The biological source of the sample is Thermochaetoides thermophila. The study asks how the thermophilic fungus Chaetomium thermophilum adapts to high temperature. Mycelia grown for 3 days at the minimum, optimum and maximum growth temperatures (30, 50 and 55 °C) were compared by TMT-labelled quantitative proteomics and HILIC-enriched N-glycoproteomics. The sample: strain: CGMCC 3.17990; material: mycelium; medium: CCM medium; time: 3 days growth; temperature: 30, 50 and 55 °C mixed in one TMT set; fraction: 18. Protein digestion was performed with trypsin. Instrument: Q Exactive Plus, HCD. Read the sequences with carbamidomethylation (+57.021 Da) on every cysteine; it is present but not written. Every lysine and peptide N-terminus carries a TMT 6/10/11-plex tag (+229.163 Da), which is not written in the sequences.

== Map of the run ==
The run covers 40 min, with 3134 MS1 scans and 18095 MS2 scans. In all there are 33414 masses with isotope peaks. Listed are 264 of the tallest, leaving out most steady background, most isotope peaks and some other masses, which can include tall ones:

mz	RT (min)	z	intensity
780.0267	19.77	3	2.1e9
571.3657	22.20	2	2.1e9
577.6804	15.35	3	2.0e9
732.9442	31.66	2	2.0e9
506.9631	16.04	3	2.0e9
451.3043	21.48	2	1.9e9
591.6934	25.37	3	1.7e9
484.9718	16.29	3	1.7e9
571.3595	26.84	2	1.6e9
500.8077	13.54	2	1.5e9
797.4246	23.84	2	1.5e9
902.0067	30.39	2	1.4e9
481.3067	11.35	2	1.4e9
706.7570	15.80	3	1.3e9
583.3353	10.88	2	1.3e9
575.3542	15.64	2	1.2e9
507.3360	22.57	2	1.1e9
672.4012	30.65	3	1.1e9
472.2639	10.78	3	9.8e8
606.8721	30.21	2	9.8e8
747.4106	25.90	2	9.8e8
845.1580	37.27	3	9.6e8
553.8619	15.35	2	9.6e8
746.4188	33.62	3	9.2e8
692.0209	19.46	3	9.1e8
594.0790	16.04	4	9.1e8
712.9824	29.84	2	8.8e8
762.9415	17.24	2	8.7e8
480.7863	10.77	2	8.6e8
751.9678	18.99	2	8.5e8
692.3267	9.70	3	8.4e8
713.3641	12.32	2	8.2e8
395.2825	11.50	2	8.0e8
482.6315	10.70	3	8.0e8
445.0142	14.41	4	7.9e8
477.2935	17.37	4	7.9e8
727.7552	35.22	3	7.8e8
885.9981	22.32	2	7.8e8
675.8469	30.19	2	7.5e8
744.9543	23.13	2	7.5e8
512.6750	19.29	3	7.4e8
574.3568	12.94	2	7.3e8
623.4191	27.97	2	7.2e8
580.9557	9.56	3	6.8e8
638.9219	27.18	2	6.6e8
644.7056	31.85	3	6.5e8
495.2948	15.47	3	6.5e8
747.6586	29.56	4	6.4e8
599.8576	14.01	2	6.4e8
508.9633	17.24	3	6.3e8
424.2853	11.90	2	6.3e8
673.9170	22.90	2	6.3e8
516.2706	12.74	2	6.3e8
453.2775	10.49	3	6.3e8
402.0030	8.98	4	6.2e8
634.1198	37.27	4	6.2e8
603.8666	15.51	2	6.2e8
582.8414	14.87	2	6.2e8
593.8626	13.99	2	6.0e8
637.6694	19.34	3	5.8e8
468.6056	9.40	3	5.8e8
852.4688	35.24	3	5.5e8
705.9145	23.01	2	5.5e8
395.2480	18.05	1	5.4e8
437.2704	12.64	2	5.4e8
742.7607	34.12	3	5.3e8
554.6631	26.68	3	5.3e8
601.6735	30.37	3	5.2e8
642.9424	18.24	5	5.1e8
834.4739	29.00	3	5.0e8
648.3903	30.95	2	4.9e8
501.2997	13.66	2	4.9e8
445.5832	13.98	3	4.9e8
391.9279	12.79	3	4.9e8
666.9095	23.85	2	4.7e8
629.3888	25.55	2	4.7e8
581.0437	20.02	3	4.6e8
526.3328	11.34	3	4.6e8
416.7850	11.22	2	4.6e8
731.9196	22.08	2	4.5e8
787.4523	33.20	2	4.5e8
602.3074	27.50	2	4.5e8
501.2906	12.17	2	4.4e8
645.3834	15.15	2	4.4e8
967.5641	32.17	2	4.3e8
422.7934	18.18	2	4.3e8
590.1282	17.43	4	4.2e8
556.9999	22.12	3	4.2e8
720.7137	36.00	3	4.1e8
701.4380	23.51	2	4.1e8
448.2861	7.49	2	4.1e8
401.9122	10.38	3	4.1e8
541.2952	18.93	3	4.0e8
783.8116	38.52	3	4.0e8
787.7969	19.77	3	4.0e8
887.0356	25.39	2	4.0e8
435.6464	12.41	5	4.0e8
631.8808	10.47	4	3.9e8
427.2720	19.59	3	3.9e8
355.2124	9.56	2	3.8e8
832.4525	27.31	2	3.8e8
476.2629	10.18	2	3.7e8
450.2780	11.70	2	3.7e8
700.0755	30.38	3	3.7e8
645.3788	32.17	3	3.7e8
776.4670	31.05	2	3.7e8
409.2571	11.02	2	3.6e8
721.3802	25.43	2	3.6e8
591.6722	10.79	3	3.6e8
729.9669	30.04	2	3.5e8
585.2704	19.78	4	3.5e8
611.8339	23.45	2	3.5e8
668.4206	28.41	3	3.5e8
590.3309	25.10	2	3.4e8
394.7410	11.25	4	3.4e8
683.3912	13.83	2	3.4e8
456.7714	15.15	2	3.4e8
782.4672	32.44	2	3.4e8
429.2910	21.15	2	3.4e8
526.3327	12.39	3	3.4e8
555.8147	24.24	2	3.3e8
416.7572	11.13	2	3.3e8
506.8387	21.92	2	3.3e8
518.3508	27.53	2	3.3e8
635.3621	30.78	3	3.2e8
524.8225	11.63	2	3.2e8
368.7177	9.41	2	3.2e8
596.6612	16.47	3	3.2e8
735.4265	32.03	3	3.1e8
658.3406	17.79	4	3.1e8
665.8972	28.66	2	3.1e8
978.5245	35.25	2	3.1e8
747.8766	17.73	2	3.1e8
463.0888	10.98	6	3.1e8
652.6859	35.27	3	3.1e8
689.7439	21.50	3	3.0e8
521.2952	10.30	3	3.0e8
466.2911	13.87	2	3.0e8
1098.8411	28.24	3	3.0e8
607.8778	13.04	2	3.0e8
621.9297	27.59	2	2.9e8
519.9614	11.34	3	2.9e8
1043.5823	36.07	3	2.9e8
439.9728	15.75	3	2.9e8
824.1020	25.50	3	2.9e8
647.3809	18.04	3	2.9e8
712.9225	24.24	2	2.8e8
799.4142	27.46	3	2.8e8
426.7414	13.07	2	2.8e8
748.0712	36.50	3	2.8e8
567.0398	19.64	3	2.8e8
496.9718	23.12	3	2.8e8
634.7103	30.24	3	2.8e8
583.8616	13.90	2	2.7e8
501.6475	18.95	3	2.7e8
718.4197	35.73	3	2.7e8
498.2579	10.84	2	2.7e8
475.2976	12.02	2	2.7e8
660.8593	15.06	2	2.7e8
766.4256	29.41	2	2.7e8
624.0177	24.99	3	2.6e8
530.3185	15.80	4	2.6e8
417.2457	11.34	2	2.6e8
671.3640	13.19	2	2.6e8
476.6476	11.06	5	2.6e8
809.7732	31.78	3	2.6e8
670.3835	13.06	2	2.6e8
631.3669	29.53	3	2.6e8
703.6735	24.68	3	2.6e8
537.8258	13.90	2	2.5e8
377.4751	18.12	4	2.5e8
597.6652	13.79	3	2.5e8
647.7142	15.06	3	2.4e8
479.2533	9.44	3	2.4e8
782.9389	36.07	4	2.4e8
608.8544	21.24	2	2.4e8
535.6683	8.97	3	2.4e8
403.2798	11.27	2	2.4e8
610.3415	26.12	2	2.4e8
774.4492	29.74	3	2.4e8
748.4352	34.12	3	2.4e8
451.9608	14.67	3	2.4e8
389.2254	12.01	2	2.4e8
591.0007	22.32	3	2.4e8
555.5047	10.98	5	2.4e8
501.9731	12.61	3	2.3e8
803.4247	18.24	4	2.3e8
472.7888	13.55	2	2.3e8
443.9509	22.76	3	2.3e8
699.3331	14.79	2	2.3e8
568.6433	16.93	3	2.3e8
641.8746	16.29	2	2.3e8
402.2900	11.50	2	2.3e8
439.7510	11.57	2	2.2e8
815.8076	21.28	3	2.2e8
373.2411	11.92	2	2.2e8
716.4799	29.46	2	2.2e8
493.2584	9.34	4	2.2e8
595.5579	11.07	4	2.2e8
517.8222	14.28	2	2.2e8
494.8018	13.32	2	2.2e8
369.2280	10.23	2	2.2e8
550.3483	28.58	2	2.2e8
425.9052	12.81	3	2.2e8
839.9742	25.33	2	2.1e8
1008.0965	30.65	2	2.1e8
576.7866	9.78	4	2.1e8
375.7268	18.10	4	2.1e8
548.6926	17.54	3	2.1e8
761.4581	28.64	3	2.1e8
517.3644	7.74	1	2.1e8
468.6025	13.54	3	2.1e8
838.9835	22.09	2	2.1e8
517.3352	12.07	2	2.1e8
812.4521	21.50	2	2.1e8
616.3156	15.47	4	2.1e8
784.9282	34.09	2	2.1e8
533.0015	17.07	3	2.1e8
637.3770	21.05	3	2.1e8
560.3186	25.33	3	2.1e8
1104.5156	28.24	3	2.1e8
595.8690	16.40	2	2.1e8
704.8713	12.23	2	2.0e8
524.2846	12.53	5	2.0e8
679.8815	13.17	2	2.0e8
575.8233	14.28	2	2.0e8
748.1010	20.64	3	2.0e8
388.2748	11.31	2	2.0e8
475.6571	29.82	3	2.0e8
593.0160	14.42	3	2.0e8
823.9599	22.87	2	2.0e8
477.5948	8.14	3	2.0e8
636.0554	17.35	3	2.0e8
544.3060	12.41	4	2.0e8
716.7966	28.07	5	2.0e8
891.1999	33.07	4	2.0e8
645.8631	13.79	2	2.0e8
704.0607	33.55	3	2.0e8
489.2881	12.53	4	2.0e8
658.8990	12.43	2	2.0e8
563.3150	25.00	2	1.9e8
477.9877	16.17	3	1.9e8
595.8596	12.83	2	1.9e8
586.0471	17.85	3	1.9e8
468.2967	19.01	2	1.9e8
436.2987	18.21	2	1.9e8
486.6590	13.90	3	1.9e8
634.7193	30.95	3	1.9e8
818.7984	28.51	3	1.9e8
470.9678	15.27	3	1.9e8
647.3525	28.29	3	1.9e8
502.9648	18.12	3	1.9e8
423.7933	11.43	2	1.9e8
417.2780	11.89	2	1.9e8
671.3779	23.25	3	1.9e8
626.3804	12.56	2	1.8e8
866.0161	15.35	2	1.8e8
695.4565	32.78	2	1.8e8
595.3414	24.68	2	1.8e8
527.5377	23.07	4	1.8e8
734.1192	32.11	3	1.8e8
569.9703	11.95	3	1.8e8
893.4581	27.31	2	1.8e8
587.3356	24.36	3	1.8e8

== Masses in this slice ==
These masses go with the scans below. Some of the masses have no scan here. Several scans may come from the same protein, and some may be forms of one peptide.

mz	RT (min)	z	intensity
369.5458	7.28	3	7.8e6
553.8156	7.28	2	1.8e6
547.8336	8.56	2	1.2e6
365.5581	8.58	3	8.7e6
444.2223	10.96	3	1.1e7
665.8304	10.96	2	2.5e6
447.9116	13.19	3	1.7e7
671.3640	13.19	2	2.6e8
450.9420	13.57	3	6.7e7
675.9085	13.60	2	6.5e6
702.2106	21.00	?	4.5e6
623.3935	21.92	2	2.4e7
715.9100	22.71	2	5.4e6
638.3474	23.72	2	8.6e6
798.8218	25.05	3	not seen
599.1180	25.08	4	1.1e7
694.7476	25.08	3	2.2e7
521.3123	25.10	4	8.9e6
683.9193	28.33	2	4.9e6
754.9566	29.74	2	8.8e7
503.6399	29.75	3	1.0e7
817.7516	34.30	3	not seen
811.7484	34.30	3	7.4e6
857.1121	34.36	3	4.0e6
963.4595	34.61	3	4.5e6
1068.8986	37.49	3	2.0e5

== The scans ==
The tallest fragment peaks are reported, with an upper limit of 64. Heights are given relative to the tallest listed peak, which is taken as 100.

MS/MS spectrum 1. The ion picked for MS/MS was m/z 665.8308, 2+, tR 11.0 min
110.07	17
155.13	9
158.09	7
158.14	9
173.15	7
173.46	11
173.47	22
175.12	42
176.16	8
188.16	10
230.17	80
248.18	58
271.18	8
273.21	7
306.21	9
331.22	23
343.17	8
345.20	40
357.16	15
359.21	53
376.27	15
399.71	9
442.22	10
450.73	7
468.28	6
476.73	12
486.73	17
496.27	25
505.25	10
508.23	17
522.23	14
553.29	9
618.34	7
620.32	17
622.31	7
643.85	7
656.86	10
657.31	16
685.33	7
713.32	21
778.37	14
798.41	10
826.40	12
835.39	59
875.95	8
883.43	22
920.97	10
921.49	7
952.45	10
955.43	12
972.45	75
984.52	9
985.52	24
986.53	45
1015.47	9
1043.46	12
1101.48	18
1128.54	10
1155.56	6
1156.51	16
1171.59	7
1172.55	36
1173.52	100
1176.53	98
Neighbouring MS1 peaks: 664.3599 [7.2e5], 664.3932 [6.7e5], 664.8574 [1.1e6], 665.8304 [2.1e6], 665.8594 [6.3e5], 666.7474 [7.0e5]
Explained peaks: 175.12 (y1 +R), 505.25 (y4 +GCL), 618.34 (y5 +L), 778.37 (y6 +C), 835.39 (y7 +G), 972.45 (y8 +H), 486.73 (y8^2), 359.21 (b1 +E), 496.27 (b2 +H), 553.29 (b3 +G), 713.32 (b4 +C), 357.16 (b4^2), 826.40 (b5 +L), 883.43 (b6 +G), 442.22 (b6^2), 1043.46 (b7 +C), 522.23 (b7^2), 158.09 (y1-NH3), 271.18 (y2-NH3), 331.22 (a1), 468.28 (a2), 685.33 (a4), 798.41 (a5), 1015.47 (a7), 657.31 (precursor-NH3^2), 110.07 (H immonium), 230.17 (intact tag)
Top candidate: EHGCLGCLR (prob. 99%)

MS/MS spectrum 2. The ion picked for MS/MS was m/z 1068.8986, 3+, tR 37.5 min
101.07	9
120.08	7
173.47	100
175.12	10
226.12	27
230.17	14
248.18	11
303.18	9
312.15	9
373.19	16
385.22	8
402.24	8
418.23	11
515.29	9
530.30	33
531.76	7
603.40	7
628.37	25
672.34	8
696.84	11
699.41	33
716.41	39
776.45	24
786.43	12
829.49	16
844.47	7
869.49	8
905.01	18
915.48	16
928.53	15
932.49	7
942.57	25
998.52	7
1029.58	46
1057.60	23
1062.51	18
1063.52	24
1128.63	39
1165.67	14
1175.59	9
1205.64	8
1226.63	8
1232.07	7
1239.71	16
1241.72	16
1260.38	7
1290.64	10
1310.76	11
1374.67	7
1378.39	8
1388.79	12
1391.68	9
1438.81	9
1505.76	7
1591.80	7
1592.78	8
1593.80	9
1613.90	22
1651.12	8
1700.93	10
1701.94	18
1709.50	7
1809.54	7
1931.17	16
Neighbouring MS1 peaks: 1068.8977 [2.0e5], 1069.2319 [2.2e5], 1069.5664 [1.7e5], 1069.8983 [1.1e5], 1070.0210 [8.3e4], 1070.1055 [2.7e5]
Explained peaks: 175.12 (y1 +R), 303.18 (y3 +GA), 402.24 (y4 +V), 530.30 (y6 +GA), 716.41 (y8 +SV), 829.49 (y9 +L), 942.57 (y10 +L), 1057.60 (y11 +D), 1128.63 (y12 +A), 1241.72 (y13 +L), 1388.79 (y14 +F), 1613.90 (y16 +PQ), 1700.93 (y17 +S), 418.23 (b2 +GM), 515.29 (b3 +P), 628.37 (b4 +I), 699.41 (b5 +A), 786.43 (b6 +S), 915.48 (b7 +E), 1062.51 (b8 +M(ox)), 1175.59 (b9 +L), 1290.64 (b10 +D), 1391.68 (b11 +T), 1591.80 (b13 +IS), 385.22 (y4-NH3), 998.52 (b8-CH4SO), 1226.63 (b10-CH4SO), 226.12 (PQ internal), 373.19 (PQF internal), 672.34 (PQFLAD internal), 101.07 (Q immonium), 120.08 (F immonium), 230.17 (intact tag), 1063.52 (b8 13C), 1701.94 (y17 13C)
Top candidate: GMPIASEM(ox)LDTISPQFLADLLSVGAVGAR (prob. 99%)

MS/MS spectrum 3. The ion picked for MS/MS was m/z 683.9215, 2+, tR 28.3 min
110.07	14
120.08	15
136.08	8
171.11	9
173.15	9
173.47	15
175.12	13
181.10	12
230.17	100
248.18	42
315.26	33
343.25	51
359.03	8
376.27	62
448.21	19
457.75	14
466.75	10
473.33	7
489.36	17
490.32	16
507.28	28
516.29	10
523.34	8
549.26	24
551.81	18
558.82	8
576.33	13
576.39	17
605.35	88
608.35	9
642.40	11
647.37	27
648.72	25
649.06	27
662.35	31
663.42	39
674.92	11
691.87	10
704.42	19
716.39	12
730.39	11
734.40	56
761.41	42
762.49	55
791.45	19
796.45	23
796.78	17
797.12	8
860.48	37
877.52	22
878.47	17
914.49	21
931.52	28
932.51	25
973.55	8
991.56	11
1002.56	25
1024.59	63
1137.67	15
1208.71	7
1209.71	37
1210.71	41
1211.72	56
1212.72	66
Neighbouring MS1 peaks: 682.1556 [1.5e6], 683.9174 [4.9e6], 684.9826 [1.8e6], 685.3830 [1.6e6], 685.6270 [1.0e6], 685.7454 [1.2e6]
Explained peaks: 376.27 (y1 +K), 489.36 (y2 +L), 576.39 (y3 +S), 1024.59 (y7), 343.25 (b1 +L), 791.45 (b5), 878.47 (b6 +S), 991.56 (b7 +L), 860.48 (b6-H2O), 973.55 (b7-H2O), 315.26 (a1), 674.92 (precursor-H2O^2), 230.17 (intact tag)
Top candidate: LM(ox)STLSLK (prob. 45%); alternatively another sequence or form (prob. 55%)

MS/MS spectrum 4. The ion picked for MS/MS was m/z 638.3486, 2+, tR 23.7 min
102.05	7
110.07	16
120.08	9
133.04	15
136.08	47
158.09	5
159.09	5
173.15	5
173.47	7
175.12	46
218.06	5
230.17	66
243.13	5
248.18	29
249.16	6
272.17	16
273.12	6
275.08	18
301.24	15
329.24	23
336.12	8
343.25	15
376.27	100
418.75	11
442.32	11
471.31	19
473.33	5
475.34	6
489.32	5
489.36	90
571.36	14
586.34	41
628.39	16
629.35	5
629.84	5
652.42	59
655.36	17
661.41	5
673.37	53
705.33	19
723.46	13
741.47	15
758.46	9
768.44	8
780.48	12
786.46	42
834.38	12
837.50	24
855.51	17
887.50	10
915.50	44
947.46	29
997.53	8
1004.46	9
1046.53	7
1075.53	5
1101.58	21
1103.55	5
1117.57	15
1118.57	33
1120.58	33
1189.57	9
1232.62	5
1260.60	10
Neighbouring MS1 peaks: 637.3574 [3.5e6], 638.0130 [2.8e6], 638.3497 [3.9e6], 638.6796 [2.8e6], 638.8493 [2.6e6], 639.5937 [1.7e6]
Explained peaks: 175.12 (y1 +R), 705.33 (y6), 834.38 (y7 +E), 947.46 (y8 +L), 329.24 (b1 +V), 442.32 (b2 +L), 571.36 (b3 +E), 628.39 (b4 +G), 741.47 (b5 +L), 855.51 (b6 +N), 1101.58 (b8 +MD), 158.09 (y1-NH3), 273.12 (y2-NH3), 723.46 (b5-H2O), 837.50 (b6-H2O), 301.24 (a1), 629.35 (precursor-H2O^2), 102.05 (E immonium), 230.17 (intact tag)
Top candidate: VLEGLNMDR (prob. 99%)

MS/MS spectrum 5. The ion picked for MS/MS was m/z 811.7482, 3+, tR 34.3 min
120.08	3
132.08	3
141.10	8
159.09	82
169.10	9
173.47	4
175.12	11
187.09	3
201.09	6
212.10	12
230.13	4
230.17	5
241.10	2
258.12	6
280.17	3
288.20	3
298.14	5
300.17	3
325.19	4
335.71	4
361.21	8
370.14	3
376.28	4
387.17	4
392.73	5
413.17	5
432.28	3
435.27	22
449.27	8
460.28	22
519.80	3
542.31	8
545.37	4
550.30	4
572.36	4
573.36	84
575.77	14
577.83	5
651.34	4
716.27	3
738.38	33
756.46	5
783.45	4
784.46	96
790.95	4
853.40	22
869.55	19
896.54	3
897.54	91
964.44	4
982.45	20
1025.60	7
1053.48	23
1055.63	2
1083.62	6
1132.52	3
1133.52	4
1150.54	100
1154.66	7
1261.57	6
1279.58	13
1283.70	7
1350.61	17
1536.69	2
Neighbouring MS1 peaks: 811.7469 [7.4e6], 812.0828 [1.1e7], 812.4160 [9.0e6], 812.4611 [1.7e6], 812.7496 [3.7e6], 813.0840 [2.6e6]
Explained peaks: 175.12 (y1 +R), 288.20 (y2 +I), 435.27 (y3 +F), 550.30 (y4 +D), 651.34 (y5 +T), 738.38 (y6 +S), 853.40 (y7 +D), 982.45 (y8 +E), 1053.48 (y9 +A), 1150.54 (y10 +P), 575.77 (y10^2), 1279.58 (y11 +E), 1350.61 (y12 +A), 1536.69 (y13 +W), 361.21 (b1 +M), 460.28 (b2 +V), 573.36 (b3 +L), 784.46 (b5 +PN), 897.54 (b6 +L), 1083.62 (b7 +W), 1154.66 (b8 +A), 1283.70 (b9 +E), 964.44 (y8-H2O), 1132.52 (y10-H2O), 1133.52 (y10-NH3), 1261.57 (y11-H2O), 432.28 (a2), 545.37 (a3), 756.46 (a5), 869.55 (a6), 1055.63 (a7), 141.10 (PA-CO internal), 169.10 (PA internal), 201.09 (AE internal), 212.10 (PN internal), 230.13 (WA-CO internal), 258.12 (WA internal), 298.14 (AEP internal), 300.17 (LW internal), 325.19 (LPN internal), 387.17 (WAE internal), 413.17 (PAED internal), 120.08 (F immonium), 159.09 (W immonium), 230.17 (intact tag)
Top candidate: MVLPNLWAEPAEDSTDFIR (prob. 99%)

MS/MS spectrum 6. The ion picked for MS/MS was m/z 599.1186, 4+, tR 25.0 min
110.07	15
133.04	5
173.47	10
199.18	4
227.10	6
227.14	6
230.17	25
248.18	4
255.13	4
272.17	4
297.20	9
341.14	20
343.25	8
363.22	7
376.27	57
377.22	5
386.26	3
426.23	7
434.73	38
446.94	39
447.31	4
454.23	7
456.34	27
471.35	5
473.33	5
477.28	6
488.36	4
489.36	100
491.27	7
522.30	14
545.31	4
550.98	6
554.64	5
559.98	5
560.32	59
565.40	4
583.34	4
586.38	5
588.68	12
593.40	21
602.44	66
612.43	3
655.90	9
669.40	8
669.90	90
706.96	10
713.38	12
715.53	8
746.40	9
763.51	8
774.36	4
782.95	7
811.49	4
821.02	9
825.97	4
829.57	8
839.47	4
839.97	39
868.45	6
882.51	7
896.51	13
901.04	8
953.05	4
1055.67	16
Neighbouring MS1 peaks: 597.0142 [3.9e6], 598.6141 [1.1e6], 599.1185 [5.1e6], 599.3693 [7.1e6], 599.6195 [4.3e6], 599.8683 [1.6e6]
Explained peaks: 376.27 (y1 +K), 489.36 (y2 +L), 602.44 (y3 +L), 715.53 (y4 +I), 829.57 (y5 +N), 1055.67 (y7 +PE), 706.96 (y8^2 +K), 763.51 (y9^2 +L), 821.02 (y10^2 +D), 901.04 (y11^2 +C), 343.25 (b1 +L), 456.34 (b2 +I), 593.40 (b3 +H), 297.20 (b3^2), 377.22 (b4^2 +C), 868.45 (b5 +D), 434.73 (b5^2), 491.27 (b6^2 +L), 669.90 (b7^2 +K), 446.94 (b7^3), 782.95 (b9^2 +PE), 522.30 (b9^3), 839.97 (b10^2 +N), 560.32 (b10^3), 896.51 (b11^2 +I), 953.05 (b12^2 +L), 471.35 (y2-H2O), 565.40 (a3), 227.10 (PE internal), 341.14 (PEN internal), 454.23 (PENI internal), 586.38 (DLK internal), 746.40 (CDLK internal), 110.07 (H immonium), 133.04 (C(cam) immonium), 230.17 (intact tag)
Top candidate: LIHCDLKPENILLK (prob. 99%)

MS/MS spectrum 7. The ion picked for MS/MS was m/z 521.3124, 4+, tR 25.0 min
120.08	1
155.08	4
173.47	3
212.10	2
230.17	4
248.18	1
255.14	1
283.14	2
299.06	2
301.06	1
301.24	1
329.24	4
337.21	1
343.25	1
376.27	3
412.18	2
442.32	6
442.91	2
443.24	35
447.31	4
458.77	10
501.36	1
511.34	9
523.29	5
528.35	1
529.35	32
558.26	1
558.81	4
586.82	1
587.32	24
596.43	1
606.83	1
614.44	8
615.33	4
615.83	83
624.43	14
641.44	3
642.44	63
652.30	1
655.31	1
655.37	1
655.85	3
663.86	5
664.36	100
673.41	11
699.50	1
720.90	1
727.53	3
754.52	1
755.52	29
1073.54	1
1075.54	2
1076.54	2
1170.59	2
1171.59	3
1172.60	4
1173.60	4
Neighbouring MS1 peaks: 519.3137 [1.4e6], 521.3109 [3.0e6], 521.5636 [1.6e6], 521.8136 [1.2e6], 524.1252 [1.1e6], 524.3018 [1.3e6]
Explained peaks: 376.27 (y1 +K), 447.31 (y2 +A), 673.41 (y4 +PE), 337.21 (y4^2), 458.77 (y6^2 +SR), 523.29 (y7^2 +E), 558.81 (y8^2 +A), 587.32 (y9^2 +G), 615.83 (y10^2 +G), 664.36 (y11^2 +P), 443.24 (y11^3), 720.90 (y12^2 +L), 329.24 (b1 +V), 442.32 (b2 +L), 529.35 (b3 +S), 642.44 (b4 +L), 755.52 (b5 +L), 606.83 (y10-H2O^2), 655.85 (y11-NH3^2), 511.34 (b3-H2O), 624.43 (b4-H2O), 301.24 (a1), 501.36 (a3), 614.44 (a4), 727.53 (a5), 155.08 (PG internal), 212.10 (PGG internal), 283.14 (PGGA internal), 412.18 (PGGAE internal), 230.17 (intact tag)
Top candidate: VLSLLPGGAESRPEAK (prob. 99%)

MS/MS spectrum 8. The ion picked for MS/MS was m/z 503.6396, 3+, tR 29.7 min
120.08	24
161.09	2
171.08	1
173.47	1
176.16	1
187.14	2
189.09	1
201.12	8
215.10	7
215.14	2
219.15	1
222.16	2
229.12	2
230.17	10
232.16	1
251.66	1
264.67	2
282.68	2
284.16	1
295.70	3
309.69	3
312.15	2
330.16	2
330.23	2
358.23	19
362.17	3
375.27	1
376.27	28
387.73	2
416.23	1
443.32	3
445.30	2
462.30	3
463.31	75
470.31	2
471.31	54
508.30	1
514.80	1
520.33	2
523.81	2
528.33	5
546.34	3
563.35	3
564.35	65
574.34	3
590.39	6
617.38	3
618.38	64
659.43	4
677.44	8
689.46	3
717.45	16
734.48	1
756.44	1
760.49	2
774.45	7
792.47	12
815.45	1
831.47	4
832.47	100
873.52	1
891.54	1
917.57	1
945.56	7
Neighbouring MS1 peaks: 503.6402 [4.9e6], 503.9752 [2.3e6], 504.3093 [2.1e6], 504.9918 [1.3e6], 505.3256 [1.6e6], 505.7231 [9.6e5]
Explained peaks: 376.27 (y1 +K), 463.31 (y2 +S), 232.16 (y2^2), 564.35 (y3 +T), 282.68 (y3^2), 677.44 (y4 +L), 792.47 (y5 +D), 891.54 (y6 +V), 358.23 (b1 +Q), 471.31 (b2 +L), 618.38 (b3 +F), 717.45 (b4 +V), 832.47 (b5 +D), 945.56 (b6 +L), 445.30 (y2-H2O), 546.34 (y3-H2O), 659.43 (y4-H2O), 774.45 (y5-H2O), 387.73 (y5-H2O^2), 873.52 (y6-H2O), 815.45 (b5-NH3), 330.23 (a1), 443.32 (a2), 590.39 (a3), 689.46 (a4), 917.57 (a6), 161.09 (TS-CO internal), 171.08 (TS-H2O internal), 187.14 (LT-CO internal), 189.09 (TS internal), 201.12 (DL-CO internal), 215.10 (VD internal), 215.14 (LT internal), 229.12 (DL internal), 312.15 (DLT-H2O internal), 330.16 (DLT internal), 362.17 (FVD internal), 120.08 (F immonium), 230.17 (intact tag)
Top candidate: QLFVDLTSK (prob. 99%)

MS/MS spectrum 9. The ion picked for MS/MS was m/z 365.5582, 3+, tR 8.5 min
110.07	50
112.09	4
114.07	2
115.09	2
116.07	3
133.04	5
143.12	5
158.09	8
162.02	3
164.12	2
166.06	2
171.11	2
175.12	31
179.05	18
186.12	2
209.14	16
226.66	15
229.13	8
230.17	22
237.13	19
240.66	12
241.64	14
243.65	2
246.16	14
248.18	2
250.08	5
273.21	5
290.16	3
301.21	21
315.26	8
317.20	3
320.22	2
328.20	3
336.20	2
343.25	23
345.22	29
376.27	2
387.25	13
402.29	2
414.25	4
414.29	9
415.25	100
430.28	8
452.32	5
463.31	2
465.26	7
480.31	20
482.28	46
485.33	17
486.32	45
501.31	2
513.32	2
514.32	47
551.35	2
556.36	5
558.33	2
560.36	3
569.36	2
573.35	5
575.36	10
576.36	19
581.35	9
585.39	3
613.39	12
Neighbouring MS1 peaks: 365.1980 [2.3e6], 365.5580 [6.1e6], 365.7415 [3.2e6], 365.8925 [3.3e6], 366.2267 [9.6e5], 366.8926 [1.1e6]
Explained peaks: 175.12 (y1 +R), 246.16 (y2 +A), 345.22 (y3 +V), 482.28 (y4 +H), 241.64 (y4^2), 581.35 (y5 +V), 301.21 (b1 +A), 415.25 (b2 +N), 514.32 (b3 +V), 613.39 (b4 +V), 158.09 (y1-NH3), 229.13 (y2-NH3), 328.20 (y3-NH3), 465.26 (y4-NH3), 273.21 (a1), 387.25 (a2), 486.32 (a3), 585.39 (a4), 143.12 (VA-CO internal), 171.11 (VA internal), 209.14 (VH-CO internal), 237.13 (VH internal), 336.20 (VVH internal), 110.07 (H immonium), 112.09 (R-NH3 immonium), 230.17 (intact tag)
Top candidate: ANVVHVAR (prob. 99%)

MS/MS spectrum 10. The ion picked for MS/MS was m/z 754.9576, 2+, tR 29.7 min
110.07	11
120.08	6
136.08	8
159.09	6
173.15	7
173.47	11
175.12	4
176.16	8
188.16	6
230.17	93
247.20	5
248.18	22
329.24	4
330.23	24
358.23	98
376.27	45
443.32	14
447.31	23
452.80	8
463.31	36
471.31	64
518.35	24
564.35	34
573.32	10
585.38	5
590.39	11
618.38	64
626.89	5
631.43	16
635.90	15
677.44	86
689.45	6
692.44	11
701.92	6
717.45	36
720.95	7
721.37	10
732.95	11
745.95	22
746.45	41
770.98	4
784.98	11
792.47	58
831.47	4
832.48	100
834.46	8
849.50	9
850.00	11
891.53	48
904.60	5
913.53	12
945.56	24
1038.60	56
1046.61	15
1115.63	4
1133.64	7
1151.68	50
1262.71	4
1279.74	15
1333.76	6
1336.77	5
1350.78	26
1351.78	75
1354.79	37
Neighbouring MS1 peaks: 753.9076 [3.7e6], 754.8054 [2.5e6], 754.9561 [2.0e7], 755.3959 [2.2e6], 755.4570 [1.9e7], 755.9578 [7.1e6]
Same neutral mass as scan 8, at another charge and at about the same time. Shared peaks include that scan's b5, b6, y1, y2, y3, y4, y5 and y6.
Explained peaks: 376.27 (y1 +K), 463.31 (y2 +S), 564.35 (y3 +T), 677.44 (y4 +L), 792.47 (y5 +D), 891.53 (y6 +V), 1038.60 (y7 +F), 1151.68 (y8 +L), 358.23 (b1 +Q), 471.31 (b2 +L), 618.38 (b3 +F), 717.45 (b4 +V), 832.48 (b5 +D), 945.56 (b6 +L), 1046.61 (b7 +T), 1133.64 (b8 +S), 1115.63 (b8-H2O), 330.23 (a1), 443.32 (a2), 590.39 (a3), 689.45 (a4), 745.95 (precursor-H2O^2), 746.45 (precursor-NH3^2), 120.08 (F immonium), 230.17 (intact tag)
Top candidate: QLFVDLTSK (prob. 99%)

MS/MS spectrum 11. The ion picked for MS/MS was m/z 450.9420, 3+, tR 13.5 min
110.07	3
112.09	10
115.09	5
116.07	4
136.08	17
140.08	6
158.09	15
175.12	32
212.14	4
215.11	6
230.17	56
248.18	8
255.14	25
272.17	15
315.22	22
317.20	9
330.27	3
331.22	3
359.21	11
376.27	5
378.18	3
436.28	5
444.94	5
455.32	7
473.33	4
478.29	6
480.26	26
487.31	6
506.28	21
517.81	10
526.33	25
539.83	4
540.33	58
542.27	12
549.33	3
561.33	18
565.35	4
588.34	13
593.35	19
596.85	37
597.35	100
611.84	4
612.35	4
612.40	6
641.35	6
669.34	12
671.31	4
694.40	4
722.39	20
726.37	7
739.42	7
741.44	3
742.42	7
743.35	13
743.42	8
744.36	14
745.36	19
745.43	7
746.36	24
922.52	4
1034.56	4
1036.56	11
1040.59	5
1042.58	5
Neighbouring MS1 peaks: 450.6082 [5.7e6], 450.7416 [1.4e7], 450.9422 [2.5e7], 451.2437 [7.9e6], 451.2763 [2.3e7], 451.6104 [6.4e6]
Explained peaks: 175.12 (y1 +R), 272.17 (y2 +P), 315.22 (y3^2 +K), 436.28 (y5^2 +LE), 517.81 (y6^2 +Y), 317.20 (b1 +S), 480.26 (b2 +Y), 593.35 (b3 +L), 722.39 (b4 +E), 540.33 (b5^2 +K), 158.09 (y1-NH3), 255.14 (y2-NH3), 612.40 (y3-NH3), 741.44 (y4-NH3), 565.35 (a3), 694.40 (a4), 444.94 (precursor-H2O^3), 112.09 (R-NH3 immonium), 136.08 (Y immonium), 230.17 (intact tag)
Top candidate: SYLEKPR (prob. 99%)

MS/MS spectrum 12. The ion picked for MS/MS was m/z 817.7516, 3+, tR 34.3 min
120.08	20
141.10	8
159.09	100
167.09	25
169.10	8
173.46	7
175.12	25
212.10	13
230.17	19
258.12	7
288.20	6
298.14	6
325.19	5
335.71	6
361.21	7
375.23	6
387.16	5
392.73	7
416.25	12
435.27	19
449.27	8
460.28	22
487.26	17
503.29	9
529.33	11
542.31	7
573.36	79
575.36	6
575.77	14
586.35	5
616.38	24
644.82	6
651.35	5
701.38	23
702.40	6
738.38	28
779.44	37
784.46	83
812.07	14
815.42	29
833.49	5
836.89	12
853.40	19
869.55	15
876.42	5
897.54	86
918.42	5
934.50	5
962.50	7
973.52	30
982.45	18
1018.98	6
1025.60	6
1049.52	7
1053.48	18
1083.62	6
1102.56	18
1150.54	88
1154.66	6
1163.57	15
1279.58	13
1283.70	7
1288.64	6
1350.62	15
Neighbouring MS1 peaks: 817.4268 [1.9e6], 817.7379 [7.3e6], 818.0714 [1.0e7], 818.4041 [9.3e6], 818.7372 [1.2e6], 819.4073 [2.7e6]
Explained peaks: 175.12 (y1 +R), 288.20 (y2 +I), 435.27 (y3 +F), 651.35 (y5 +TD), 738.38 (y6 +S), 853.40 (y7 +D), 982.45 (y8 +E), 1053.48 (y9 +A), 1150.54 (y10 +P), 575.77 (y10^2), 1279.58 (y11 +E), 1350.62 (y12 +A), 361.21 (b1 +M), 460.28 (b2 +V), 573.36 (b3 +L), 784.46 (b5 +PN), 897.54 (b6 +L), 869.55 (a6), 141.10 (PA-CO internal), 169.10 (PA internal), 212.10 (PN internal), 298.14 (AEP internal), 325.19 (LPN internal), 120.08 (F immonium), 159.09 (W immonium), 230.17 (intact tag)
Top candidate: MVLPNLW(ox)AEPAEDSTDFIR via the M+2 peak (prob. 99%)

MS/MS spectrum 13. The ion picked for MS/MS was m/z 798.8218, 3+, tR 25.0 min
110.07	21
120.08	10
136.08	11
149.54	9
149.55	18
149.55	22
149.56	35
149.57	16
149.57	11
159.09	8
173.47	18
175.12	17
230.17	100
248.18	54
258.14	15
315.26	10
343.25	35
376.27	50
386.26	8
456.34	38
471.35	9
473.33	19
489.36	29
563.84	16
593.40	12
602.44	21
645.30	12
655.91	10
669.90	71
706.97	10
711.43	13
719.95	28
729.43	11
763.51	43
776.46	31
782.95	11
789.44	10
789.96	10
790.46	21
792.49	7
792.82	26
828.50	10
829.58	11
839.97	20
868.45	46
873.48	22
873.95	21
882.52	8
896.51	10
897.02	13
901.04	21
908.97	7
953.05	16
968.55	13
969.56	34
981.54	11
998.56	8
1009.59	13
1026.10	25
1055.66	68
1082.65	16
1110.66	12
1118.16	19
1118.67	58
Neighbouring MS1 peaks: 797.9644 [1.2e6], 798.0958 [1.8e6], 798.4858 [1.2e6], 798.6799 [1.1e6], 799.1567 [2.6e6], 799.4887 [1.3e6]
Explained peaks: 376.27 (y1 +K), 489.36 (y2 +L), 602.44 (y3 +L), 1055.66 (y7), 706.97 (y8^2 +K), 763.51 (y9^2 +L), 901.04 (y11^2 +CD), 969.56 (y12^2 +H), 1026.10 (y13^2 +I), 343.25 (b1 +L), 456.34 (b2 +I), 593.40 (b3 +H), 868.45 (b5 +CD), 981.54 (b6 +L), 669.90 (b7^2 +K), 782.95 (b9^2 +PE), 839.97 (b10^2 +N), 896.51 (b11^2 +I), 953.05 (b12^2 +L), 1009.59 (b13^2 +L), 471.35 (y2-H2O), 315.26 (a1), 792.49 (precursor-H2O^3), 792.82 (precursor-NH3^3), 110.07 (H immonium), 230.17 (intact tag), 897.02 (b11^2 13C)
Top candidate: LIHCDLKPENILLK via the M+1 peak (prob. 99%)

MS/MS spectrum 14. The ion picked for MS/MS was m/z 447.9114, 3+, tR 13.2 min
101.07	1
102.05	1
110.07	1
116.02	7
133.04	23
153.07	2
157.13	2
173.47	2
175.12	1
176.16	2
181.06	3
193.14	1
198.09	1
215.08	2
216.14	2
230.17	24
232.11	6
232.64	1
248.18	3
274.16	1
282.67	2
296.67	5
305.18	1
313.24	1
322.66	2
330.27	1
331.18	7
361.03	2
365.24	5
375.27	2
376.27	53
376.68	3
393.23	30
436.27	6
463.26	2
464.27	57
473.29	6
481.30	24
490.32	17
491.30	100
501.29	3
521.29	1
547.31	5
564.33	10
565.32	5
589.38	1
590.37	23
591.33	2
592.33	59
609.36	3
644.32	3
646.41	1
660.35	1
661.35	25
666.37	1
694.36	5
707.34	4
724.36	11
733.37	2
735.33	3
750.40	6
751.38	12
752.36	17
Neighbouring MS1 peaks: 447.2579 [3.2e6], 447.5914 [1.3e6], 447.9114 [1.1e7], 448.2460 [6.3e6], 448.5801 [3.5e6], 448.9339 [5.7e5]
Explained peaks: 376.27 (y1 +K), 491.30 (y2 +D), 590.37 (y3 +V), 750.40 (y4 +C), 393.23 (b1 +Y), 464.27 (b2 +A), 592.33 (b3 +Q), 752.36 (b4 +C), 473.29 (y2-H2O), 733.37 (y4-NH3), 735.33 (b4-NH3), 365.24 (a1), 436.27 (a2), 564.33 (a3), 724.36 (a4), 101.07 (Q immonium), 133.04 (C(cam) immonium), 230.17 (intact tag)
Top candidate: YAQCVDK (prob. 99%)

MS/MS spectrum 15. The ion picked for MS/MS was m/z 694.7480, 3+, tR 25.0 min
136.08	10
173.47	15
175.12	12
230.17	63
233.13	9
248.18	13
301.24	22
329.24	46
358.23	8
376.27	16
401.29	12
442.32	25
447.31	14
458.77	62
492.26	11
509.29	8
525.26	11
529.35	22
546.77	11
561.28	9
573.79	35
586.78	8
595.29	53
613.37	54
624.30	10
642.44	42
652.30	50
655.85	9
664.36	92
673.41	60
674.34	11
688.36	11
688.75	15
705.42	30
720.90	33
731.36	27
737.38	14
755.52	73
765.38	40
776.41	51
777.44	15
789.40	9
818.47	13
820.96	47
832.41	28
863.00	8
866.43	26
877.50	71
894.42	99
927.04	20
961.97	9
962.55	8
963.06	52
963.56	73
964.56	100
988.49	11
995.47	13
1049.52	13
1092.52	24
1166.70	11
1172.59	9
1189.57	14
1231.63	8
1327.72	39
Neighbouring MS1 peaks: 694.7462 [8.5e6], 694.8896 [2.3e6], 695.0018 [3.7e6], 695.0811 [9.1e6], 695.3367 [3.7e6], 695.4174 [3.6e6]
Same neutral mass as scan 7, at another charge and at about the same time. Shared peaks include scan 7's b4, b5, y1, y2, y4, y6^2, y11^2 and y12^2.
Explained peaks: 376.27 (y1 +K), 447.31 (y2 +A), 673.41 (y4 +PE), 458.77 (y6^2 +SR), 1327.72 (y11), 664.36 (y11^2), 720.90 (y12^2 +L), 777.44 (y13^2 +L), 820.96 (y14^2 +S), 877.50 (y15^2 +L), 329.24 (b1 +V), 442.32 (b2 +L), 529.35 (b3 +S), 642.44 (b4 +L), 755.52 (b5 +L), 1166.70 (b10), 705.42 (b12^2 +SR), 818.47 (b14^2 +PE), 655.85 (y11-NH3^2), 301.24 (a1), 688.75 (precursor-H2O^3), 230.17 (intact tag)
Top candidate: VLSLLPGGAESRPEAK (prob. 99%)

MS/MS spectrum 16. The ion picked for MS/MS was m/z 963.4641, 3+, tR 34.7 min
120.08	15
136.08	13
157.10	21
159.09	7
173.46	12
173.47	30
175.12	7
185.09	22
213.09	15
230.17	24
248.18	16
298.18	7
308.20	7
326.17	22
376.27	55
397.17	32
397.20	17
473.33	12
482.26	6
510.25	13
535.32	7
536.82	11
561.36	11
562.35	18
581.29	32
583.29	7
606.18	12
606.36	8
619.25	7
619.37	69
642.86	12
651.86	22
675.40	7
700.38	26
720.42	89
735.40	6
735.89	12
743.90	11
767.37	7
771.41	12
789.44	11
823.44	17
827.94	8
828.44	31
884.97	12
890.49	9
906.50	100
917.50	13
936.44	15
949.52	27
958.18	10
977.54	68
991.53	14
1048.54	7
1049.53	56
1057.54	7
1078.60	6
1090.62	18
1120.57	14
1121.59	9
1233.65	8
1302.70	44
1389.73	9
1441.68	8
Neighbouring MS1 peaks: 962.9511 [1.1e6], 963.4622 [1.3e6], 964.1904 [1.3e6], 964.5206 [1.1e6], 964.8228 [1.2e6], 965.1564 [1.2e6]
Explained peaks: none
Top candidate: unassigned

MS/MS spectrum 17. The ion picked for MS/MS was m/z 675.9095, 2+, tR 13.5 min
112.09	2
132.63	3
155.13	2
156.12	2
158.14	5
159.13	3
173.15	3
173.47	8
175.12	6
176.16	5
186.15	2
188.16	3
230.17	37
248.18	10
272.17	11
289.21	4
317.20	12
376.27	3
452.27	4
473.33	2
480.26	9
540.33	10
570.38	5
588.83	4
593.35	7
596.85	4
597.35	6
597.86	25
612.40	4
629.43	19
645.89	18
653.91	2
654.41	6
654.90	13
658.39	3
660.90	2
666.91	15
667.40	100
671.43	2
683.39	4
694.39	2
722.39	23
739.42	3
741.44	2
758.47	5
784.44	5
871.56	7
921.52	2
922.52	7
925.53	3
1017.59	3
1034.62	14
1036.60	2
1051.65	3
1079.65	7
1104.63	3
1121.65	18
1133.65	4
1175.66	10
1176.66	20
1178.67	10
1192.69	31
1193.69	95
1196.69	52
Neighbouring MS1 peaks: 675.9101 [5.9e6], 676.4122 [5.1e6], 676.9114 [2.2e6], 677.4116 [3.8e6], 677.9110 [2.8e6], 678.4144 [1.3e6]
The same neutral mass as scan 11, at another charge and at about the same time. Recurring here: scan 11's b1, b2, b3, b4, b5^2, y1 and y2.
Explained peaks: 175.12 (y1 +R), 272.17 (y2 +P), 629.43 (y3 +K), 758.47 (y4 +E), 871.56 (y5 +L), 1034.62 (y6 +Y), 317.20 (b1 +S), 480.26 (b2 +Y), 593.35 (b3 +L), 722.39 (b4 +E), 1079.65 (b5 +K), 540.33 (b5^2), 612.40 (y3-NH3), 741.44 (y4-NH3), 1017.59 (y6-NH3), 289.21 (a1), 452.27 (a2), 694.39 (a4), 1051.65 (a5), 666.91 (precursor-H2O^2), 667.40 (precursor-NH3^2), 112.09 (R-NH3 immonium), 230.17 (intact tag)
Top candidate: SYLEKPR (prob. 99%)

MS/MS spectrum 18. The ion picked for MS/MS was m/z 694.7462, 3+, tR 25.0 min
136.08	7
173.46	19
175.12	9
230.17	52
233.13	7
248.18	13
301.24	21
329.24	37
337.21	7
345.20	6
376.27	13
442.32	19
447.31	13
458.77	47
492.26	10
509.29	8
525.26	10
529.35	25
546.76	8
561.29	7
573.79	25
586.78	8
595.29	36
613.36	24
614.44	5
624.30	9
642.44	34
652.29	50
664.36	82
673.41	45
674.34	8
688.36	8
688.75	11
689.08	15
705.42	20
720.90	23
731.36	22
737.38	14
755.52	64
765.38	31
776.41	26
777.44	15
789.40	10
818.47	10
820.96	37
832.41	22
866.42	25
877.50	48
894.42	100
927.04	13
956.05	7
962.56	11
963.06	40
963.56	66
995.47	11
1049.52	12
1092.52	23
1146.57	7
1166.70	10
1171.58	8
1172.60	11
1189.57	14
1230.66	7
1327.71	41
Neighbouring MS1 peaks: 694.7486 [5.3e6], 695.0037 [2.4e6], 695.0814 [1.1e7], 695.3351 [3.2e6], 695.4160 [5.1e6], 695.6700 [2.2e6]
Same neutral mass as scan 7, in a different charge state and at about the same time. Recurring here: that scan's b5, y1, y2, y4, y4^2, y6^2, y11^2 and y12^2.
Explained peaks: 376.27 (y1 +K), 447.31 (y2 +A), 673.41 (y4 +PE), 337.21 (y4^2), 458.77 (y6^2 +SR), 1230.66 (y10), 1327.71 (y11 +P), 664.36 (y11^2), 720.90 (y12^2 +L), 777.44 (y13^2 +L), 820.96 (y14^2 +S), 877.50 (y15^2 +L), 329.24 (b1 +V), 442.32 (b2 +L), 529.35 (b3 +S), 642.44 (b4 +L), 755.52 (b5 +L), 1166.70 (b10), 705.42 (b12^2 +SR), 818.47 (b14^2 +PE), 301.24 (a1), 614.44 (a4), 688.75 (precursor-H2O^3), 689.08 (precursor-NH3^3), 230.17 (intact tag)
Top candidate: VLSLLPGGAESRPEAK (prob. 99%)

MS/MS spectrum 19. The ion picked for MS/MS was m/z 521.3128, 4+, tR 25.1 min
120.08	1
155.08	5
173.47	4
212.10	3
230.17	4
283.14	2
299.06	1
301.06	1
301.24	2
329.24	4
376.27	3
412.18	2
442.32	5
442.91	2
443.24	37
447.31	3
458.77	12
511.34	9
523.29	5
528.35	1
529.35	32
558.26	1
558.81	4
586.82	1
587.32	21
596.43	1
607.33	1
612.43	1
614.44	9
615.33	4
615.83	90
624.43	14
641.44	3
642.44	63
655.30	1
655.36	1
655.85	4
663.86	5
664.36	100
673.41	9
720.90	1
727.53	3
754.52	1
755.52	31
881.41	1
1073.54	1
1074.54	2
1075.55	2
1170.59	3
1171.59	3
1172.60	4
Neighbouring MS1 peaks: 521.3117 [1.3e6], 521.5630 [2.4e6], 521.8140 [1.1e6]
The same neutral mass as scan 15, at another charge and at about the same time. Recurring here: scan 15's b4, b5, y1, y2, y4, y6^2, y11^2 and y12^2.
Explained peaks: 376.27 (y1 +K), 447.31 (y2 +A), 673.41 (y4 +PE), 458.77 (y6^2 +SR), 523.29 (y7^2 +E), 558.81 (y8^2 +A), 587.32 (y9^2 +G), 615.83 (y10^2 +G), 664.36 (y11^2 +P), 443.24 (y11^3), 720.90 (y12^2 +L), 329.24 (b1 +V), 442.32 (b2 +L), 529.35 (b3 +S), 642.44 (b4 +L), 755.52 (b5 +L), 607.33 (y10-NH3^2), 655.36 (y11-H2O^2), 655.85 (y11-NH3^2), 511.34 (b3-H2O), 624.43 (b4-H2O), 301.24 (a1), 614.44 (a4), 727.53 (a5), 155.08 (PG internal), 212.10 (PGG internal), 283.14 (PGGA internal), 412.18 (PGGAE internal), 230.17 (intact tag)
Top candidate: VLSLLPGGAESRPEAK (prob. 99%)

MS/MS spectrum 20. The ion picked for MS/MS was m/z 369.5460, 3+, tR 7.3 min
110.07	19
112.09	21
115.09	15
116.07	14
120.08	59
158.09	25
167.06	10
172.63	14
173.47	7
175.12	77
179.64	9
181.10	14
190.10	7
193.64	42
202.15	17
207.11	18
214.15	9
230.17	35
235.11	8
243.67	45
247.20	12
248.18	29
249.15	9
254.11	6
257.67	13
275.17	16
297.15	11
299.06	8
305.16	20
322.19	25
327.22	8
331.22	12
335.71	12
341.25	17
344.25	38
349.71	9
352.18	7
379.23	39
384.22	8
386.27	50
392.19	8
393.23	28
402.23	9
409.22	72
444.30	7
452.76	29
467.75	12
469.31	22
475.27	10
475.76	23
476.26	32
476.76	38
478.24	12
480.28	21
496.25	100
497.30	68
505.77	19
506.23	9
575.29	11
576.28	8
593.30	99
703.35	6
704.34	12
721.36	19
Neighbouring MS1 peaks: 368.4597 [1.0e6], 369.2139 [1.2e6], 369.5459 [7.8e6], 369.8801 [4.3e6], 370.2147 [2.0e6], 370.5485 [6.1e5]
Explained peaks: 175.12 (y1 +R), 322.19 (y2 +F), 409.22 (y3 +S), 496.25 (y4 +S), 593.30 (y5 +P), 297.15 (y5^2), 721.36 (y6 +Q), 386.27 (b1 +R), 193.64 (b1^2), 257.67 (b2^2 +Q), 349.71 (b4^2 +PS), 393.23 (b5^2 +S), 158.09 (y1-NH3), 305.16 (y2-NH3), 392.19 (y3-NH3), 478.24 (y4-H2O), 575.29 (y5-H2O), 576.28 (y5-NH3), 703.35 (y6-H2O), 704.34 (y6-NH3), 352.18 (y6-H2O^2), 497.30 (b2-NH3), 249.15 (b2-NH3^2), 384.22 (b5-H2O^2), 207.11 (SF-CO internal), 235.11 (SF internal), 112.09 (R-NH3 immonium), 120.08 (F immonium), 230.17 (intact tag)
Top candidate: RQPSSFR (prob. 99%)

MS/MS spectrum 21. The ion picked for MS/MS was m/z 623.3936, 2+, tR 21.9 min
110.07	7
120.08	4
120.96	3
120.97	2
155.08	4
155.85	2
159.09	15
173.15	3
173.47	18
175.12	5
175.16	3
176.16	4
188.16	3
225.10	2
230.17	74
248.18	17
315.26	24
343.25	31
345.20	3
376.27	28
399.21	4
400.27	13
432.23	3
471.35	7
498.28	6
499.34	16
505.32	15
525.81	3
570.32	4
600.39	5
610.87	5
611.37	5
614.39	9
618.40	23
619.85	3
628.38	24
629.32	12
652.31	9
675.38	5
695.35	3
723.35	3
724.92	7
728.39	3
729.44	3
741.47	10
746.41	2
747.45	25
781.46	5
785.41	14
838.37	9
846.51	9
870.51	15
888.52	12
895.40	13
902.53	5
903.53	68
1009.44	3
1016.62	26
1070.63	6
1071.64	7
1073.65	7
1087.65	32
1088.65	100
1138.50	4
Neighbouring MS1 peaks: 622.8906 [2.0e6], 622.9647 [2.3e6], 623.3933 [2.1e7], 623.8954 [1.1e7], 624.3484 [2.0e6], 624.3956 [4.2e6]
Explained peaks: 376.27 (y1 +K), 505.32 (y2 +E), 618.40 (y3 +L), 747.45 (y4 +E), 846.51 (y5 +V), 903.53 (y6 +G), 343.25 (b1 +I), 400.27 (b2 +G), 499.34 (b3 +V), 628.38 (b4 +E), 741.47 (b5 +L), 870.51 (b6 +E), 600.39 (y3-H2O), 729.44 (y4-H2O), 315.26 (a1), 471.35 (a3), 614.39 (precursor-H2O^2), 230.17 (intact tag)
Top candidate: IGVELEK (prob. 99%)

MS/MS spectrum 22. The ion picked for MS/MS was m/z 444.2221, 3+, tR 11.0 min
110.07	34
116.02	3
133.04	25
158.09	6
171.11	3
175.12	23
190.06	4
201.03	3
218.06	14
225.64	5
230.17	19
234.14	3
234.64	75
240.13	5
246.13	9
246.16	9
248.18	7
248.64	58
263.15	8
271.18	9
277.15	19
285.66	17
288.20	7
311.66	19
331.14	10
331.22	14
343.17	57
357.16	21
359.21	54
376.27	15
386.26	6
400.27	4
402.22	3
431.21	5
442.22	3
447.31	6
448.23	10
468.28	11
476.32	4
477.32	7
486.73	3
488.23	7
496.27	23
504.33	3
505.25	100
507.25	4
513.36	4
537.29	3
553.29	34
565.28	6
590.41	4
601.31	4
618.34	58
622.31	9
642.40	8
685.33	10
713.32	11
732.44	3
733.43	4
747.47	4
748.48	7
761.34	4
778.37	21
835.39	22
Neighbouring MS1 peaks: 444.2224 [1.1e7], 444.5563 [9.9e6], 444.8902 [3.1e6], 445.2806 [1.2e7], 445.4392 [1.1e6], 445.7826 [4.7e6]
Same neutral mass as scan 1, in a different charge state and at about the same time. The peaks in common include scan 1's b4^2, b6^2, y1, y4, y5, y6, y7 and y8^2.
Explained peaks: 175.12 (y1 +R), 288.20 (y2 +L), 448.23 (y3 +C), 505.25 (y4 +G), 618.34 (y5 +L), 778.37 (y6 +C), 835.39 (y7 +G), 486.73 (y8^2 +H), 359.21 (b1 +E), 496.27 (b2 +H), 248.64 (b2^2), 553.29 (b3 +G), 277.15 (b3^2), 713.32 (b4 +C), 357.16 (b4^2), 442.22 (b6^2 +LG), 158.09 (y1-NH3), 271.18 (y2-NH3), 431.21 (y3-NH3), 488.23 (y4-NH3), 601.31 (y5-NH3), 761.34 (y6-NH3), 331.22 (a1), 468.28 (a2), 685.33 (a4), 171.11 (LG internal), 190.06 (GC-CO internal), 218.06 (GC internal), 331.14 (GCL internal), 110.07 (H immonium), 133.04 (C(cam) immonium), 230.17 (intact tag)
Top candidate: EHGCLGCLR (prob. 99%)

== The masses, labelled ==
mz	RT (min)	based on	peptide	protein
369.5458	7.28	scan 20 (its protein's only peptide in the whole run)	RQPSSFR	GST C-terminal domain-containing protein (G0S446) (rests on one peptide)
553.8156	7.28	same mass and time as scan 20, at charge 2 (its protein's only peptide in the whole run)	RQPSSFR	GST C-terminal domain-containing protein (G0S446) (rests on one peptide)
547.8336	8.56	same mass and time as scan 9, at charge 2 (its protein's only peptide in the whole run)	ANVVHVAR	GTPase-activating protein gyp2-like protein (G0RZW8) (rests on one peptide)
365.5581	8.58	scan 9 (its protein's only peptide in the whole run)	ANVVHVAR	GTPase-activating protein gyp2-like protein (G0RZW8) (rests on one peptide)
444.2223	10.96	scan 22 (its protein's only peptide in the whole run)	EHGCLGCLR	histidinol-phosphate transaminase (G0S8M0) (rests on one peptide)
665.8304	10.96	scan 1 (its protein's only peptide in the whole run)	EHGCLGCLR	histidinol-phosphate transaminase (G0S8M0) (rests on one peptide)
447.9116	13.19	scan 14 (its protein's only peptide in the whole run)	YAQCVDK	Uncharacterized protein (G0SDZ7) (rests on one peptide)
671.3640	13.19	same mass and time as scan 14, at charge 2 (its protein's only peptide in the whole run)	YAQCVDK	Uncharacterized protein (G0SDZ7) (rests on one peptide)
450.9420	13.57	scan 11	SYLEKPR	Phospho-2-dehydro-3-deoxyheptonate aldolase (G0SES1)
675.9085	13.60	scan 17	SYLEKPR	Phospho-2-dehydro-3-deoxyheptonate aldolase (G0SES1)
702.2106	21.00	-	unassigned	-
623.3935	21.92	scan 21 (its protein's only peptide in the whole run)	IGVELEK	tRNA nucleotidyltransferase-like protein (G0S630) (rests on one peptide)
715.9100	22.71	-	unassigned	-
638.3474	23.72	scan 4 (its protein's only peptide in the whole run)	VLEGLNMDR	Flap endonuclease 1 (G0S2B5) (rests on one peptide)
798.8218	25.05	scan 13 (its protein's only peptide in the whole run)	LIHCDLKPENILLK via the M+1 peak	Serine-threonine protein kinase-like protein (G0SFP5) (rests on one peptide)
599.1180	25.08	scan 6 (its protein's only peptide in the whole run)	LIHCDLKPENILLK	Serine-threonine protein kinase-like protein (G0SFP5) (rests on one peptide)
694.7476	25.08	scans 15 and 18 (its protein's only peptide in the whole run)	VLSLLPGGAESRPEAK	Uncharacterized protein (G0SCI4) (rests on one peptide)
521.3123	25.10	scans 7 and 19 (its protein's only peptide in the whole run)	VLSLLPGGAESRPEAK	Uncharacterized protein (G0SCI4) (rests on one peptide)
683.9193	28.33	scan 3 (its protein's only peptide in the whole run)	LM(ox)STLSLK (only a guess)	Uncharacterized protein (G0S3X2), if the peptide is right (rests on one peptide)
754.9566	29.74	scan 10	QLFVDLTSK	Phospho-2-dehydro-3-deoxyheptonate aldolase (G0SES1)
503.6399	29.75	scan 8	QLFVDLTSK	Phospho-2-dehydro-3-deoxyheptonate aldolase (G0SES1)
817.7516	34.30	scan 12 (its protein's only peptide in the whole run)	MVLPNLW(ox)AEPAEDSTDFIR via the M+2 peak	Uncharacterized protein (G0SEA2) (rests on one peptide)
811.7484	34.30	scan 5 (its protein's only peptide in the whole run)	MVLPNLWAEPAEDSTDFIR	Uncharacterized protein (G0SEA2) (rests on one peptide)
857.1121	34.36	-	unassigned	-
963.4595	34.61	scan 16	unassigned	-
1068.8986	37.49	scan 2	GMPIASEM(ox)LDTISPQFLADLLSVGAVGAR	Phospho-2-dehydro-3-deoxyheptonate aldolase (G0SES1)

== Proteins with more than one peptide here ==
- Scans 2, 8, 10, 11 and 17: 3 peptides of Phospho-2-dehydro-3-deoxyheptonate aldolase (CTHT_0059500, G0SES1, Chaetomium thermophilum). These scans cover residues 107-113 and 142-179 of its 376 residues.